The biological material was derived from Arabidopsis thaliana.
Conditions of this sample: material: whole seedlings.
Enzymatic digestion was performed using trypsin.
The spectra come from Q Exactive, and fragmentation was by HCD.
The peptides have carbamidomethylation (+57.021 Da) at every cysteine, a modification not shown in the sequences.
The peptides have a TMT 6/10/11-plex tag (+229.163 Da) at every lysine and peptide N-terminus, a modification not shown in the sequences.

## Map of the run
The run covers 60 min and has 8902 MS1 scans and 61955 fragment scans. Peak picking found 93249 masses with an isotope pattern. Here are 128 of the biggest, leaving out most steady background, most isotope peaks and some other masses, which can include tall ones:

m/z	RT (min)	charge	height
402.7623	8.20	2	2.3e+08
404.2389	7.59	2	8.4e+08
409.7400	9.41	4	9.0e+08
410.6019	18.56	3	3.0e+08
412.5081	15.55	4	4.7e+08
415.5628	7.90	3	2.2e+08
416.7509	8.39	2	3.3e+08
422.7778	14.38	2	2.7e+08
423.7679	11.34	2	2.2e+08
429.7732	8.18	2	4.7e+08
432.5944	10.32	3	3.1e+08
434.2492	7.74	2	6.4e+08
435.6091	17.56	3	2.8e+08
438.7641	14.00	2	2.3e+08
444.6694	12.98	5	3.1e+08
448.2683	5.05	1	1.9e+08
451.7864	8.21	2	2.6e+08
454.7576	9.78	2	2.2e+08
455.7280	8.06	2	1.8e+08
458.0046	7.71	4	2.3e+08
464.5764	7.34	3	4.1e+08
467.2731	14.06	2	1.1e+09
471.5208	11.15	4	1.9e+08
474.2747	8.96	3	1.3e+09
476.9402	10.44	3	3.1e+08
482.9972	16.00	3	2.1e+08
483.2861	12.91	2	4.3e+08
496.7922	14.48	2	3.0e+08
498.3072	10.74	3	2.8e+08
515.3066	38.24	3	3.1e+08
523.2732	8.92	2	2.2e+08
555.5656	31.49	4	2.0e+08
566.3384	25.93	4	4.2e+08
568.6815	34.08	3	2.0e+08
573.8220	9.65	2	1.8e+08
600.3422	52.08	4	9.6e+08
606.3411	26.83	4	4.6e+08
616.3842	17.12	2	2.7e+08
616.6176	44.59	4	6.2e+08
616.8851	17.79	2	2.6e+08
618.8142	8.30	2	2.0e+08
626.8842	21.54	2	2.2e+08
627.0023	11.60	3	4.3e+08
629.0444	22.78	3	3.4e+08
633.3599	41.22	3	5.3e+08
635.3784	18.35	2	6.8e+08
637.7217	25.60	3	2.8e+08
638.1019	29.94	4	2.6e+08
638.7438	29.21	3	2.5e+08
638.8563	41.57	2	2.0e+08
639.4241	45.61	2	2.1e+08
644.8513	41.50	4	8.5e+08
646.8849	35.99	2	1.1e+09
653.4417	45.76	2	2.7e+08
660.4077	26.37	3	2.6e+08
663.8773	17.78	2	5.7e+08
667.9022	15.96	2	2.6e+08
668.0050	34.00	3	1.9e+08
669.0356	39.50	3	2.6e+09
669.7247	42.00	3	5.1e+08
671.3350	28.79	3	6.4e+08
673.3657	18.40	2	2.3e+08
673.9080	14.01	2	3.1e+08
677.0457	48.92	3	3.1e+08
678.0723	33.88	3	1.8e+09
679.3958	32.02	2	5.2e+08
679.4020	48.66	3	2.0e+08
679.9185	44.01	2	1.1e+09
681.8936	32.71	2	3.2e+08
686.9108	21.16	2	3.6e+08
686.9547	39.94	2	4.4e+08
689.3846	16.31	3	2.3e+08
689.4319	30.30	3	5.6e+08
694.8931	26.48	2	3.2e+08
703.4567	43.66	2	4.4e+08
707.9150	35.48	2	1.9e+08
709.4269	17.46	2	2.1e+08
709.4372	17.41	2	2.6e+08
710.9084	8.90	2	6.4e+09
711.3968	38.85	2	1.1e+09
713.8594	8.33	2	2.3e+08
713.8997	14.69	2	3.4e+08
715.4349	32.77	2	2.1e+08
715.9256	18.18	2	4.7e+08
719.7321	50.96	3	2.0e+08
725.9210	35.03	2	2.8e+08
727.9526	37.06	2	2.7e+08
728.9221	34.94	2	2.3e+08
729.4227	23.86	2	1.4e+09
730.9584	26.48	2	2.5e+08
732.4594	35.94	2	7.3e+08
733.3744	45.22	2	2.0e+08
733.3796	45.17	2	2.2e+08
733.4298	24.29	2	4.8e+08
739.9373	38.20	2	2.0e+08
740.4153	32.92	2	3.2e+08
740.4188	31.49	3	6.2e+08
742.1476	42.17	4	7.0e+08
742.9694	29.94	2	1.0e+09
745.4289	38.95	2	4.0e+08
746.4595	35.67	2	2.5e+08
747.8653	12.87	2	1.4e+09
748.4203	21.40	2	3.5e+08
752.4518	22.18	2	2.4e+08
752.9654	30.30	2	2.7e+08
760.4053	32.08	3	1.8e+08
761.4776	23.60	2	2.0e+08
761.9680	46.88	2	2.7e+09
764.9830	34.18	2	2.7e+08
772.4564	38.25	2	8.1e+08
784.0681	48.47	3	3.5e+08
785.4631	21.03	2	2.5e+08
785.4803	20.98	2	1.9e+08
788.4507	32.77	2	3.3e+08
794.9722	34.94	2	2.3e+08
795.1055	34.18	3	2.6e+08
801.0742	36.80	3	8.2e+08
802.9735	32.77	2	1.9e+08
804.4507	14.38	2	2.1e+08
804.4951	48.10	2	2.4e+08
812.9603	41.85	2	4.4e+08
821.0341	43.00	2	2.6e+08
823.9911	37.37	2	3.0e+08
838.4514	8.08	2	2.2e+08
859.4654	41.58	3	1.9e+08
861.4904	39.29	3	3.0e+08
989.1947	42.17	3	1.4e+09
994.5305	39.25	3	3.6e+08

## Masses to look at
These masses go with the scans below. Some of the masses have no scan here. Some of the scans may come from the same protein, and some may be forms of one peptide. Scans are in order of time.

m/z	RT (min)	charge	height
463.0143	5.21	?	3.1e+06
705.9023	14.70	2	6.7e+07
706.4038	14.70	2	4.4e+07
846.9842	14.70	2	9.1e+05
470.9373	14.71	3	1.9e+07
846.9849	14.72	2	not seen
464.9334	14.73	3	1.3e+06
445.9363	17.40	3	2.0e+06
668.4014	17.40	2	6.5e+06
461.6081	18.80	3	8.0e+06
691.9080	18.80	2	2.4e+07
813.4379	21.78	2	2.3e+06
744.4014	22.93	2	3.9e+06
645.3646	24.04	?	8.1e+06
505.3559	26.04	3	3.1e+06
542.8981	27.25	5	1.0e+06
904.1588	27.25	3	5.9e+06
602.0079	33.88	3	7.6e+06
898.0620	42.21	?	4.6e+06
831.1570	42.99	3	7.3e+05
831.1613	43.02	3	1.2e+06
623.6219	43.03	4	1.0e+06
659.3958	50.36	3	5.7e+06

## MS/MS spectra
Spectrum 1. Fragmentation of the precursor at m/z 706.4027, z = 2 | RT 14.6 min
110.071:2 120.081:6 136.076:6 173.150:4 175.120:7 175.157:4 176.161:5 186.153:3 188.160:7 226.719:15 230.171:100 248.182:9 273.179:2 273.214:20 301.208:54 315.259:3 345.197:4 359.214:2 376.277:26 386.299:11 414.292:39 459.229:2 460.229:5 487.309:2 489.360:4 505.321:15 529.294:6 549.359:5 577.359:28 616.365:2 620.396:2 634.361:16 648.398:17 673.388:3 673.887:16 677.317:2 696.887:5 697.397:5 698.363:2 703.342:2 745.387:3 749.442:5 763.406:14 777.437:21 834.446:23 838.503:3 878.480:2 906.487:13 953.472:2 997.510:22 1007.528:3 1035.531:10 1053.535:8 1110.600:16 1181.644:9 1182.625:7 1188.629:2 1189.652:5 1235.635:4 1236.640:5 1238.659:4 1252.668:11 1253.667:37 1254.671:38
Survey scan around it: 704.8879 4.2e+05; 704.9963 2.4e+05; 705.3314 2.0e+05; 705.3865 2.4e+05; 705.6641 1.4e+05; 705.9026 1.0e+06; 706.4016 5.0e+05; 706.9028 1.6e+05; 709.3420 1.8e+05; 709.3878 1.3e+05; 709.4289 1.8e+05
Potential peptides:
#1 ALYAEEEK isolated at M+1 (90%)
Protein: Fructose-1,6-bisphosphatase, cytosolic (CYFBP, Q9MA79)
Matched peaks: 230.171 intact tag | 301.208 b1 | 414.292 b2 | 577.359 b3 | 376.277 y1 | 834.446 y5 | 997.510 y6 | 777.437 b5 | 273.214 a1 | 648.398 b4 | 1110.600 y7 | 634.361 y3 | 505.321 y2 | 763.406 y4 | 906.487 b6 | 386.299 a2 | 1035.531 b7 | 136.076 imm. Y | 549.359 a3 | 697.397 parent-NH3(2+) | 749.442 a5 | 696.887 parent-H2O(2+) | 745.387 y4-H2O | 1007.528 a7 | 878.480 a6 | 487.309 y2-H2O | 620.396 a4

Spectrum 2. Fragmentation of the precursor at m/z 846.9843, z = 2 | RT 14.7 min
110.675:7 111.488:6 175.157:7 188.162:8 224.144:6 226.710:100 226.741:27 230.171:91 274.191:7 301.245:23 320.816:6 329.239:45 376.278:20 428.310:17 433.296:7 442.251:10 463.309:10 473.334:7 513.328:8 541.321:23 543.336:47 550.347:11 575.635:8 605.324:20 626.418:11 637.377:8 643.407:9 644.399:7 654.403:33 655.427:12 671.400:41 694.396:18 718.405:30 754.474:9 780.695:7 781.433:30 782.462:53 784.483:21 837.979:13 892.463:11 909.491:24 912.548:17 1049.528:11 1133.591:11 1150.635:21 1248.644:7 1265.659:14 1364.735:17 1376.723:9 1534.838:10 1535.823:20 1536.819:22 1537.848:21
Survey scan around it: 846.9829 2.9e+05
Potential peptides:
#1 VVDQLQSGSSSK (99%)
Protein: Sphingosine-1-phosphate lyase (DPL1, Q9C509)
Matched peaks: 230.171 intact tag | 543.336 b3 | 329.239 b1 | 671.400 b4 | 781.433 y6 | 909.491 y7 | 301.245 a1 | 784.483 b5 | 1150.635 y9 | 376.278 y1 | 694.396 y5 | 428.310 b2 | 912.548 b6 | 1364.735 y11 | 1265.659 y10 | 837.979 parent-H2O(2+) | 550.347 y3 | 892.463 y7-NH3 | 463.309 y2 | 643.407 a4 | 637.377 y4 | 1248.644 y10-NH3

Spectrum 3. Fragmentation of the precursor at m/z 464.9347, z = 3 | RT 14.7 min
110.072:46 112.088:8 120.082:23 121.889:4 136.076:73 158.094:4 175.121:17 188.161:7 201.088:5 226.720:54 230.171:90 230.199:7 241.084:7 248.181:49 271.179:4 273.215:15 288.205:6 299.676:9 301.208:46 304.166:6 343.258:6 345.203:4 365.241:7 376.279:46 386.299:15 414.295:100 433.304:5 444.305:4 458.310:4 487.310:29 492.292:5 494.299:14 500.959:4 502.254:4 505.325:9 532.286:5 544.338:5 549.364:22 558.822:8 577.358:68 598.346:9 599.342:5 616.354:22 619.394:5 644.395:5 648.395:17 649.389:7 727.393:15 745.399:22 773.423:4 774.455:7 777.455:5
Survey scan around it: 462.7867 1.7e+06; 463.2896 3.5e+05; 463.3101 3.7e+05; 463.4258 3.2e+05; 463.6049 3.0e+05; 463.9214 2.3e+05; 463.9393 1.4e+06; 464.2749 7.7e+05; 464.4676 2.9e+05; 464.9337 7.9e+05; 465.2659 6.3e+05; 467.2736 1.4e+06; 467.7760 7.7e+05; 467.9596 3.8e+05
Potential peptides:
#1 ALYAEE[Dehydrated]EK (65%)
#2 ALYAEEE[Dehydrated]K (25%)
These differ only in where the modification sits.
Protein: Fructose-1,6-bisphosphatase, cytosolic (CYFBP, Q9MA79)
Matched peaks for the first candidate: 414.295 b2 | 230.171 intact tag | 136.076 imm. Y | 577.358 b3 | 376.279 y1 | 301.208 b1 | 487.310 y2-H2O | 745.399 y4 | 616.354 y3 | 549.364 a3 | 648.395 b4 | 386.299 a2 | 727.393 y4-H2O | 273.215 a1 | 598.346 y3-H2O | 505.325 y2 | 299.676 y3-H2O(2+) | 649.389 b4+i | 241.084 internal-EE[Dehydrated] | 599.342 y3-H2O+i | 201.088 internal-AE

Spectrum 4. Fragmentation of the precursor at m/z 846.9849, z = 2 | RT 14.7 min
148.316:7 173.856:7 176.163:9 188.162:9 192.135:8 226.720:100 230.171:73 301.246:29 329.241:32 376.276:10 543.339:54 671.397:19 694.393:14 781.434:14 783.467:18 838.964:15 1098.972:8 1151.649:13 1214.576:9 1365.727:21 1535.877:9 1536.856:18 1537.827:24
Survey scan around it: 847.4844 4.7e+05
Same precursor as scan 2 and at about the same time. Shared peaks include that scan's b1, b3, b4, y1, y5 and y6.
Potential peptides:
#1 VVDQLQSGSSSK (99%)
Protein: Sphingosine-1-phosphate lyase (DPL1, Q9C509)
Matched peaks: 230.171 intact tag | 543.339 b3 | 329.241 b1 | 301.246 a1 | 671.397 b4 | 694.393 y5 | 781.434 y6 | 376.276 y1

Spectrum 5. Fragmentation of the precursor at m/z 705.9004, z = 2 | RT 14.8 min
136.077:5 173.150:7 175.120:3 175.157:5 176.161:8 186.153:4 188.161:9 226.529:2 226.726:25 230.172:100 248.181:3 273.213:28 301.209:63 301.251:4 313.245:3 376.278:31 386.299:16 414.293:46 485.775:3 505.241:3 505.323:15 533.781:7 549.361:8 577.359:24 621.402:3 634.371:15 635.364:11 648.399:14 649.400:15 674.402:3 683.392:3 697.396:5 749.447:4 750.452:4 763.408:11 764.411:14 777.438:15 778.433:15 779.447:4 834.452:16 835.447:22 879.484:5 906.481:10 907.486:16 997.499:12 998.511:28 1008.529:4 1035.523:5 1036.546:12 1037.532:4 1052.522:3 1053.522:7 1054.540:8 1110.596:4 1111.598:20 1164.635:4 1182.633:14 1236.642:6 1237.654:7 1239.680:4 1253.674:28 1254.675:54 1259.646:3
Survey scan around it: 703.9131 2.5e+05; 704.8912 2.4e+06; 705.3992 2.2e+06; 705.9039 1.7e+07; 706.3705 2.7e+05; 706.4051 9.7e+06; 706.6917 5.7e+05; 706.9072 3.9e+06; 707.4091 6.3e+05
Potential peptides:
#1 ALYAEEEK (90%)
Protein: Fructose-1,6-bisphosphatase, cytosolic (CYFBP, Q9MA79)
Matched peaks: 230.172 intact tag | 301.209 b1 | 414.293 b2 | 376.278 y1 | 273.213 a1 | 577.359 b3 | 386.299 a2 | 834.452 y5 | 634.371 y3 | 505.323 y2 | 777.438 b5 | 648.399 b4 | 997.499 y6 | 635.364 y3+i | 763.408 y4 | 906.481 b6 | 549.361 a3 | 697.396 parent-NH3(2+) | 136.077 imm. Y | 1035.523 b7 | 1110.596 y7 | 749.447 a5

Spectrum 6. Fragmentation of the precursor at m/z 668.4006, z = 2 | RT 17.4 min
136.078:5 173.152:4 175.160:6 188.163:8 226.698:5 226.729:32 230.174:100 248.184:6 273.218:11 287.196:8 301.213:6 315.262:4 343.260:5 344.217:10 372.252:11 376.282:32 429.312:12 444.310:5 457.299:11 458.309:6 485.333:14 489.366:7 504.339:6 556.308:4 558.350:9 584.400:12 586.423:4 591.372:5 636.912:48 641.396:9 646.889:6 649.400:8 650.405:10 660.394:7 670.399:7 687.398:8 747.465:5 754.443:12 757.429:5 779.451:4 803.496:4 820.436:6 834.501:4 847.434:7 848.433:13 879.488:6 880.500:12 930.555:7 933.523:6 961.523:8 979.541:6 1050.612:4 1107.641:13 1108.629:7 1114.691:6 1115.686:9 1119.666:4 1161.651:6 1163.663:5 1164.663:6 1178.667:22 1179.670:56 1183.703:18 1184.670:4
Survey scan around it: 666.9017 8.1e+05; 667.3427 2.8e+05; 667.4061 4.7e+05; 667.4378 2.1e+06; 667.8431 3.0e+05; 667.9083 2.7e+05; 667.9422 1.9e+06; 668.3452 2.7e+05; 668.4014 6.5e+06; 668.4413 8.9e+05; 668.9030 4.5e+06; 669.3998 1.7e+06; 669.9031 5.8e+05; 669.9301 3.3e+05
Potential peptides:
#1 GGITECLK (99%)
Protein: Phosphoinositide phospholipase C 2 (PLC2, Q39033) (or a close relative)
Matched peaks: 230.174 intact tag | 376.282 y1 | 429.312 a3 | 457.299 b3 | 344.217 b2 | 558.350 b4 | 687.398 b5 | 649.400 y3 | 287.196 b1 | 847.434 b6 | 489.366 y2 | 458.309 b3+i | 879.488 y5

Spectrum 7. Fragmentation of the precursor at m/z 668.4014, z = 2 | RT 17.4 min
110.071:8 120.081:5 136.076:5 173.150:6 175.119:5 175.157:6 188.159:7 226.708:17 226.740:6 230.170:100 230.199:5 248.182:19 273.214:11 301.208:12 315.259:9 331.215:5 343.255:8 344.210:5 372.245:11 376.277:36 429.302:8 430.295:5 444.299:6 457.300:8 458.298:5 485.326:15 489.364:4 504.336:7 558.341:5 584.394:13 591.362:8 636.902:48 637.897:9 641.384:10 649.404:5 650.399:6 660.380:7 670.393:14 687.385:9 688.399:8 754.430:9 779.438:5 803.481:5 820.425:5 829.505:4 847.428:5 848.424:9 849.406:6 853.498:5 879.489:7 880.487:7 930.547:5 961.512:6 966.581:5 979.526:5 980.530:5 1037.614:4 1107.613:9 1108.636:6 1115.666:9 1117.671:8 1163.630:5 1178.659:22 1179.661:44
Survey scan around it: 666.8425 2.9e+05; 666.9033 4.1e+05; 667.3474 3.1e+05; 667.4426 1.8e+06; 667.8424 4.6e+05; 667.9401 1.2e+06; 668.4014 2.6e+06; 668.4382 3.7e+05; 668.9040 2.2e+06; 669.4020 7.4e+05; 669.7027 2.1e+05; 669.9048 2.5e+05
The same precursor as scan 6 and at about the same time. Shared peaks include scan 6's b3, b4, b5, b6, y1, y2, y3 and y5.
Potential peptides:
#1 GGITECLK (90%)
Protein: Phosphoinositide phospholipase C 2 (PLC2, Q39033) (or a close relative)
Matched peaks: 230.170 intact tag | 376.277 y1 | 687.385 b5 | 457.300 b3 | 429.302 a3 | 688.399 b5+i | 880.487 y5+i | 879.489 y5 | 344.210 b2 | 649.404 y3 | 847.428 b6 | 558.341 b4 | 458.298 b3+i | 489.364 y2

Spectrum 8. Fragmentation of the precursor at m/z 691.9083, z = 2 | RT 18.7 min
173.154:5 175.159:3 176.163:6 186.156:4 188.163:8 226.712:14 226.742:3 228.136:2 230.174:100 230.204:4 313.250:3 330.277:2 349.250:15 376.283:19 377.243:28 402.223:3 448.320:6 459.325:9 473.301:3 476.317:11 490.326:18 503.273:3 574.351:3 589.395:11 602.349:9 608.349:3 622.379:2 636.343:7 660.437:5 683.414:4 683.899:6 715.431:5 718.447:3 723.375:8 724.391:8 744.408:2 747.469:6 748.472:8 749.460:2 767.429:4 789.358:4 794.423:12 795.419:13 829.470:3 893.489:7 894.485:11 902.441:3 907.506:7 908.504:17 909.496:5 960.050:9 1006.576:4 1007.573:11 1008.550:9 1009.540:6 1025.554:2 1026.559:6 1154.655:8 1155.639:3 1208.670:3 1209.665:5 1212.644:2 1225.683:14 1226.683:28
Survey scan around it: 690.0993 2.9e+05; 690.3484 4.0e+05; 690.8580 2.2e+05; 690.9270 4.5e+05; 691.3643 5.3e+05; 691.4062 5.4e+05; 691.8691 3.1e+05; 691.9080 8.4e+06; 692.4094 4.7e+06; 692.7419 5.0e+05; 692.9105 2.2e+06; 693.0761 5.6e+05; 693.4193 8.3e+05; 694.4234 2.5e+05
Potential peptides:
#1 FVCSAVNK (99%)
Protein: Fructose-1,6-bisphosphatase, cytosolic (CYFBP, Q9MA79)
Matched peaks: 230.174 intact tag | 377.243 b1 | 376.283 y1 | 490.326 y2 | 349.250 a1 | 794.423 b5 | 589.395 y3 | 476.317 b2 | 723.375 b4 | 907.506 y6 | 636.343 b3 | 893.489 b6 | 747.469 y5 | 448.320 a2 | 660.437 y4 | 1006.576 y7 | 473.301 y2-NH3 | 608.349 a3

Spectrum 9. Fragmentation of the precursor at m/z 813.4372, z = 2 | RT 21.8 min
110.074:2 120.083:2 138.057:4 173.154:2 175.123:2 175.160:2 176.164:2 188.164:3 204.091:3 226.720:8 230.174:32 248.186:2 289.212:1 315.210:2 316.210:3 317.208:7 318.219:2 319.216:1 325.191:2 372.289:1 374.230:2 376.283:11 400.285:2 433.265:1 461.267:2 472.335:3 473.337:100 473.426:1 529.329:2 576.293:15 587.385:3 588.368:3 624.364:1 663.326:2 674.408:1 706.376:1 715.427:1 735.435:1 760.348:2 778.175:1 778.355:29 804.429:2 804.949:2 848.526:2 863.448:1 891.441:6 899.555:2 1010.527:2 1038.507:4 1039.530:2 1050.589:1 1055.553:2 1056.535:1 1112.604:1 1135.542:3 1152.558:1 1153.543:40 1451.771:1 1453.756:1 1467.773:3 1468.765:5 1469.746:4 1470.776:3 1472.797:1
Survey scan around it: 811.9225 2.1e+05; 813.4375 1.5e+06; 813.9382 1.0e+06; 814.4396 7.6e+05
Potential peptides:
#1 SGSDSDIFDPK (99%)
Protein: Phosphoinositide phospholipase C 2 (PLC2, Q39033)
Matched peaks: 473.337 y2 | 1153.543 b9 | 230.174 intact tag | 778.355 b6 | 576.293 b4 | 376.283 y1 | 317.208 b1 | 891.441 b7 | 1038.507 b8 | 588.368 y3 | 461.267 b3 | 760.348 b6-H2O | 663.326 b5 | 374.230 b2 | 804.429 parent-H2O(2+) | 848.526 y5 | 1010.527 a8 | 120.083 imm. F | 863.448 a7 | 289.212 a1 | 735.435 y4 | 433.265 a3 | 1050.589 y7

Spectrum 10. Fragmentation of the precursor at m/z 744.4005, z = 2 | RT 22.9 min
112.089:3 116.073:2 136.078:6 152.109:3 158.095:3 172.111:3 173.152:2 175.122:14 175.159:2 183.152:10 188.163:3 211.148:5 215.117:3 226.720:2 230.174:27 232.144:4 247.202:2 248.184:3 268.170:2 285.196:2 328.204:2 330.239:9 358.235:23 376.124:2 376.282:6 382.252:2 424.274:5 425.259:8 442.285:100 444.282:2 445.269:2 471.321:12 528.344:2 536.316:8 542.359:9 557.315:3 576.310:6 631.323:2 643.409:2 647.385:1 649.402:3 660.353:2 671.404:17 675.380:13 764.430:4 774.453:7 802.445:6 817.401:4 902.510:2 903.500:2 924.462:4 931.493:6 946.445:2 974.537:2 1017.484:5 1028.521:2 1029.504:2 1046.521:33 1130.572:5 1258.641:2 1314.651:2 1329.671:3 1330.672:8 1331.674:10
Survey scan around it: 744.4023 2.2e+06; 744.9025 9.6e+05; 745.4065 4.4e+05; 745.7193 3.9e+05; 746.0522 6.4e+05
Potential peptides:
#1 QLAEMEDPIGR (99%)
Protein: Delta-1-pyrroline-5-carboxylate synthase B (P5CSB, P54888)
Matched peaks: 442.285 y4 | 1046.521 b7 | 230.174 intact tag | 358.235 b1 | 671.404 b4 | 175.122 y1 | 471.321 b2 | 183.152 internal-PI-CO | 542.359 b3 | 330.239 a1 | 425.259 y4-NH3 | 931.493 b6 | 802.445 b5 | 211.148 internal-PI | 1017.484 y9 | 1130.572 y10 | 424.274 y4-H2O | 232.144 y2 | 817.401 y7 | 158.095 y1-NH3 | 215.117 y2-NH3 | 557.315 y5 | 112.089 imm. R-NH3 | 643.409 a4 | 946.445 y8 | 903.500 a6 | 268.170 internal-PIG | 376.124 internal-MED | 328.204 y3-NH3
Probably co-isolated: NTMVVQGSTYCDICK, charge 3, m/z 745.39; its peaks: 376.282 y1 | 445.269 b2 | 536.316 y2 | 576.310 b3 | 649.402 y3 | 675.380 b4 | 764.430 y4 | 774.453 b5 | 902.510 b6 | 924.462 y5

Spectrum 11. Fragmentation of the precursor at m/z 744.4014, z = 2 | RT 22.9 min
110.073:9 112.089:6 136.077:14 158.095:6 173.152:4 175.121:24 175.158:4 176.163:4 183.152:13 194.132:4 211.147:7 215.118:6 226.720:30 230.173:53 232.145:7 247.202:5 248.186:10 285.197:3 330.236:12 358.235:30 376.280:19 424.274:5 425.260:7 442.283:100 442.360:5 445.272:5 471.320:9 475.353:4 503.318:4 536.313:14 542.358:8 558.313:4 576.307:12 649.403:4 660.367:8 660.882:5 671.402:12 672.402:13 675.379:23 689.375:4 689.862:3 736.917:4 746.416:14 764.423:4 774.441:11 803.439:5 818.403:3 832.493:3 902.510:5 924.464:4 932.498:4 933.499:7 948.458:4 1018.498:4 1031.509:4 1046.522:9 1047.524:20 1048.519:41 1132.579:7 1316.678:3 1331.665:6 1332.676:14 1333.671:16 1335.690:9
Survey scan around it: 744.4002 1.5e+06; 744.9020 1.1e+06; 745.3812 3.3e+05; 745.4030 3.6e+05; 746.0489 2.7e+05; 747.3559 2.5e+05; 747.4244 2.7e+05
The same precursor as scan 10 and at about the same time. The peaks in common include that scan's b1, b2, b3, b4, b7, y1, y2 and y4.
Potential peptides:
#1 QLAEMEDPIGR (99%)
Protein: Delta-1-pyrroline-5-carboxylate synthase B (P5CSB, P54888)
Matched peaks: 442.283 y4 | 230.173 intact tag | 358.235 b1 | 175.121 y1 | 330.236 a1 | 671.402 b4 | 471.320 b2 | 1046.522 b7 | 542.358 b3 | 425.260 y4-NH3 | 232.145 y2 | 158.095 y1-NH3 | 215.118 y2-NH3 | 112.089 imm. R-NH3 | 424.274 y4-H2O
Probably co-isolated: NTMVVQGSTYCDICK, charge 3, m/z 745.39; its peaks: 376.280 y1 | 445.272 b2 | 536.313 y2 | 576.307 b3 | 649.403 y3 | 675.379 b4 | 764.423 y4 | 774.441 b5 | 902.510 b6 | 924.464 y5

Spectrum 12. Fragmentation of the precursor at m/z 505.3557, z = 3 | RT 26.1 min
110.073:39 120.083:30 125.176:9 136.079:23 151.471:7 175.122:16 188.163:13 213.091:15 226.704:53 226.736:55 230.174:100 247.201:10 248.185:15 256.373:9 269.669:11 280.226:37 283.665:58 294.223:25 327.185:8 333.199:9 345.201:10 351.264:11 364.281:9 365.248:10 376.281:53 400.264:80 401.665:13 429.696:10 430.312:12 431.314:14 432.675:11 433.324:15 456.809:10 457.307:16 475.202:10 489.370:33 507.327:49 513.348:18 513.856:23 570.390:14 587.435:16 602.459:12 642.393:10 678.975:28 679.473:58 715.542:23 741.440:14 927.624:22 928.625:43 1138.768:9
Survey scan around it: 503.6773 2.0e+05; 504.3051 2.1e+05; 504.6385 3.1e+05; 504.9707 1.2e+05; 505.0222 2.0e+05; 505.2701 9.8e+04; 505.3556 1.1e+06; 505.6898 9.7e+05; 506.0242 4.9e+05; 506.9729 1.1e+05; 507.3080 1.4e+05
Potential peptides:
#1 KPDLLLK (85%)
Protein: Phosphoinositide phospholipase C 2 (PLC2, Q39033) (or a close relative)
Matched peaks: 230.174 intact tag | 400.264 b3(2+) | 376.281 y1 | 489.370 y2 | 294.223 b1(2+) | 715.542 y4 | 513.856 b5(2+)+i | 927.624 y6 | 513.348 b5(2+) | 587.435 b1 | 602.459 y3 | 456.809 b4(2+) | 1138.768 b6

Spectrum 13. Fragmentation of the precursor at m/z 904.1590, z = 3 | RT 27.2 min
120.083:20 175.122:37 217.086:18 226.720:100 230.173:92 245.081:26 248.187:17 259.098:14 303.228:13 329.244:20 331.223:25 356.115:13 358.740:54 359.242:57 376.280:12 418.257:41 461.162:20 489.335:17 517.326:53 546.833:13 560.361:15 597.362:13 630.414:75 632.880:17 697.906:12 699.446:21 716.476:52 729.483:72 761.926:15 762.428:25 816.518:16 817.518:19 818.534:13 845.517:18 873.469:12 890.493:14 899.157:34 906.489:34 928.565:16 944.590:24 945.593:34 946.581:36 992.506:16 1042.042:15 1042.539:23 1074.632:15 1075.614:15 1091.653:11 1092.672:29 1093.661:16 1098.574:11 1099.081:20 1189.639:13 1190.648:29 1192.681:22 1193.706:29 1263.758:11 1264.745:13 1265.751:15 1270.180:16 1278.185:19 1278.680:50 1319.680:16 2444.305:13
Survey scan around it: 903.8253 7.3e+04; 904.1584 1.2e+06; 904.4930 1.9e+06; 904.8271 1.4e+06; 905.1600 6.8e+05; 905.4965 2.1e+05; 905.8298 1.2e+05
Potential peptides:
#1 TSVLVSEEDEEATFVEPSKR (99%)
Protein: Fructose-1,6-bisphosphatase, cytosolic (CYFBP, Q9MA79)
Matched peaks: 230.173 intact tag | 630.414 b4 | 729.483 b5 | 358.740 y4(2+) | 517.326 b3 | 716.476 y4 | 418.257 b2 | 175.122 y1 | 331.223 b1 | 944.590 y6 | 699.446 y4-NH3 | 461.162 internal-SEED | 120.083 imm. F | 845.517 y5 | 489.335 a3 | 816.518 b6 | 1074.632 y7-NH3 | 1265.751 y9+2i | 1189.639 b9 | 1264.745 y9+i | 303.228 a1 | 1263.758 y9 | 1091.653 y7

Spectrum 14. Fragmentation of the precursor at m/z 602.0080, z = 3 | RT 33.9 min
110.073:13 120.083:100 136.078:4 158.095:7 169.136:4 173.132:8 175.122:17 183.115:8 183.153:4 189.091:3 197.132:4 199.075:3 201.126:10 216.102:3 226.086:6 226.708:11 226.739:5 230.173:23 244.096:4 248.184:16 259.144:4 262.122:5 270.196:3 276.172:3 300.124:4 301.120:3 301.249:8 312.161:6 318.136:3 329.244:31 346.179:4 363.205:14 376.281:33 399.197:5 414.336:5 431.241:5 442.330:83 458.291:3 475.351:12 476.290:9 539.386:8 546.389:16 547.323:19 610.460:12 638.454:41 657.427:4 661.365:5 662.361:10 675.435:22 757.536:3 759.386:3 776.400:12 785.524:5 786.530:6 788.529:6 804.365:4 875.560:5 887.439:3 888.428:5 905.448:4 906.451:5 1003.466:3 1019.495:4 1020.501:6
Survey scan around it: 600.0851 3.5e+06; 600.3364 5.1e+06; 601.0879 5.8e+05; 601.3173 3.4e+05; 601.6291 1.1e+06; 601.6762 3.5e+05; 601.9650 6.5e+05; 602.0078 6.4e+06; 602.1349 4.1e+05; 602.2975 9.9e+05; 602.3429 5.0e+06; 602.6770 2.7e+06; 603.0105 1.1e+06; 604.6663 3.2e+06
Potential peptides:
#1 VIPVFNENDAISTR (99%)
Protein: Delta-1-pyrroline-5-carboxylate synthase B (P5CSB, P54888)
Matched peaks: 120.083 imm. F | 442.330 b2 | 638.454 b4 | 329.244 b1 | 230.173 intact tag | 547.323 y5 | 175.122 y1 | 363.205 y3 | 776.400 y7 | 610.460 a4 | 662.361 y6 | 201.126 internal-IS | 476.290 y4 | 183.115 internal-IS-H2O | 539.386 b3 | 301.249 a1 | 173.132 internal-IS-CO | 158.095 y1-NH3 | 226.086 internal-NE-H2O | 262.122 internal-FN | 888.428 y8-NH3 | 414.336 a2 | 785.524 b5 | 244.096 internal-NE | 169.136 internal-PV-CO | 905.448 y8 | 259.144 y2-NH3 | 197.132 internal-PV | 1019.495 y9 | 346.179 y3-NH3 | 887.439 y8-H2O | 216.102 internal-NE-CO | 757.536 a5 | 301.120 internal-NDA | 189.091 internal-ST | 276.172 y2

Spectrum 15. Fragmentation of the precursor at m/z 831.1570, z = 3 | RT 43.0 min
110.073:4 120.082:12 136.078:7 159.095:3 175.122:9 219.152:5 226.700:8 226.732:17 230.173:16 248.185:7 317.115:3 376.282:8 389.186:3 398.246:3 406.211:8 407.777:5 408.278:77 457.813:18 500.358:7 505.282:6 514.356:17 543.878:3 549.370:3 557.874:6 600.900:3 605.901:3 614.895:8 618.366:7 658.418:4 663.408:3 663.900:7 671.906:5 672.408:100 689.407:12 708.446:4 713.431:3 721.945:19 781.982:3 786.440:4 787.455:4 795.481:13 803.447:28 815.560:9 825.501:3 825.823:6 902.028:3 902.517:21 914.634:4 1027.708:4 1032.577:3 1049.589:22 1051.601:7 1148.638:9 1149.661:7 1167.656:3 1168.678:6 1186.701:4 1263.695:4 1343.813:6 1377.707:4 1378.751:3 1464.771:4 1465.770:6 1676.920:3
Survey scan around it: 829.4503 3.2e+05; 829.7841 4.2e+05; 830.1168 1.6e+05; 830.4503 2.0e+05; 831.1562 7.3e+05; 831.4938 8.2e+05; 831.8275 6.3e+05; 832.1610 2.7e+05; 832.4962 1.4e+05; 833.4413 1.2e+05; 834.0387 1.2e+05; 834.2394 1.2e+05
Potential peptides:
#1 KLDVLSNDVFVNALVSSGR (99%)
Protein: Fructose-1,6-bisphosphatase, cytosolic (CYFBP, Q9MA79)
Matched peaks: 672.408 b8(2+) | 408.278 b3(2+) | 803.447 y8 | 1049.589 y10 | 902.517 y9 | 721.945 b9(2+) | 457.813 b4(2+) | 514.356 b5(2+) | 230.173 intact tag | 795.481 b10(2+) | 689.407 y7 | 120.082 imm. F | 815.560 b3 | 175.122 y1 | 614.895 b7(2+) | 406.211 y4 | 618.366 y6 | 663.900 b8-NH3(2+) | 505.282 y5 | 1343.813 b8 | 557.874 b6(2+) | 1465.770 y14+i | 914.634 b4 | 1027.708 b5 | 1263.695 y12 | 1464.771 y14 | 389.186 y4-NH3 | 1032.577 y10-NH3 | 713.431 b9-NH3(2+) | 1676.920 y16 | 902.028 b12(2+) | 398.246 internal-VNAL | 317.115 internal-SND | 663.408 b8-H2O(2+)

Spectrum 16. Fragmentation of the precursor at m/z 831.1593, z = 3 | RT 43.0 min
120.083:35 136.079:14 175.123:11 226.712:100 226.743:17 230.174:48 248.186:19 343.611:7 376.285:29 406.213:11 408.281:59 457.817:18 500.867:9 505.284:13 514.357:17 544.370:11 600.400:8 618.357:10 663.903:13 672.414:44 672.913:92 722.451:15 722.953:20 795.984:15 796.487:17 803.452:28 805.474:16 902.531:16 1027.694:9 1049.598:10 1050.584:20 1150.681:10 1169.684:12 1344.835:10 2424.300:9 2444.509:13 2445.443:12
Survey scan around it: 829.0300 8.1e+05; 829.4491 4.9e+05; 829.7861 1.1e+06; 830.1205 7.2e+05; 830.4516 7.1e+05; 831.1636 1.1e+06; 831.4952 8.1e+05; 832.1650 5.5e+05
The same precursor as scan 15 and at about the same time. Shared peaks include that scan's b5(2+), b8(2+), y1, y4, y5, y8, y9 and y10.
Potential peptides:
#1 KLDVLSNDVFVNALVSSGR (99%)
Protein: Fructose-1,6-bisphosphatase, cytosolic (CYFBP, Q9MA79)
Matched peaks: 408.281 b3(2+) | 230.174 intact tag | 672.414 b8(2+) | 120.083 imm. F | 803.452 y8 | 457.817 b4(2+) | 514.357 b5(2+) | 902.531 y9 | 505.284 y5 | 663.903 b8-NH3(2+) | 406.213 y4 | 175.123 y1 | 1049.598 y10 | 1150.681 b18-NH3(2+)

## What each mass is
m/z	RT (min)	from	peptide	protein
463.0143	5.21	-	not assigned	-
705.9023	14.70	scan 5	ALYAEEEK	CYFBP
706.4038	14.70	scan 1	ALYAEEEK isolated at M+1	CYFBP
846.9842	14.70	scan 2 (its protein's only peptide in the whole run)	VVDQLQSGSSSK	DPL1 (rests on one peptide)
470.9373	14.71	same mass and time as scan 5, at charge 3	ALYAEEEK	CYFBP
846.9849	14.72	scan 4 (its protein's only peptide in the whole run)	VVDQLQSGSSSK	DPL1 (rests on one peptide)
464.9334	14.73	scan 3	ALYAEE[Dehydrated]EK (site uncertain)	CYFBP
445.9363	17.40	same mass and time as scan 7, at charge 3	GGITECLK	PLC2 (or a close relative)
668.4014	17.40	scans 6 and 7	GGITECLK	PLC2 (or a close relative)
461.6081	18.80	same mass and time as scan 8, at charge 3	FVCSAVNK	CYFBP
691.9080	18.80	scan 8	FVCSAVNK	CYFBP
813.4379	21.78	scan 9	SGSDSDIFDPK	PLC2
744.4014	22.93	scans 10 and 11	QLAEMEDPIGR	P5CSB
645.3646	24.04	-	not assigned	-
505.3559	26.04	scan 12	KPDLLLK	PLC2 (or a close relative)
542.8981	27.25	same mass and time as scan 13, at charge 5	TSVLVSEEDEEATFVEPSKR	CYFBP
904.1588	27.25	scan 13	TSVLVSEEDEEATFVEPSKR	CYFBP
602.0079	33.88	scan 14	VIPVFNENDAISTR	P5CSB
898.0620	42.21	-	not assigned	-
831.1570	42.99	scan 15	KLDVLSNDVFVNALVSSGR	CYFBP
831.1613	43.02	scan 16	KLDVLSNDVFVNALVSSGR	CYFBP
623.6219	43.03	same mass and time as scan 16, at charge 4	KLDVLSNDVFVNALVSSGR	CYFBP
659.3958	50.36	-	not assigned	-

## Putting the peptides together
- Scans 1, 3, 5, 8, 13, 15 and 16: 4 peptides of Fructose-1,6-bisphosphatase, cytosolic (CYFBP, Q9MA79). These scans cover residues 46-53, 75-113 and 332-339 of its 341 residues.
- Scans 6, 7, 9 and 12: 3 peptides of Phosphoinositide phospholipase C 2 (PLC2, Q39033). These scans cover residues 329-336 and 428-445 of its 581 residues. 2 of the peptides could also come from a close relative.
- Scans 10, 11 and 14: 2 peptides of Delta-1-pyrroline-5-carboxylate synthase B (P5CSB, P54888). These scans cover residues 149-162 and 375-385 of its 726 residues.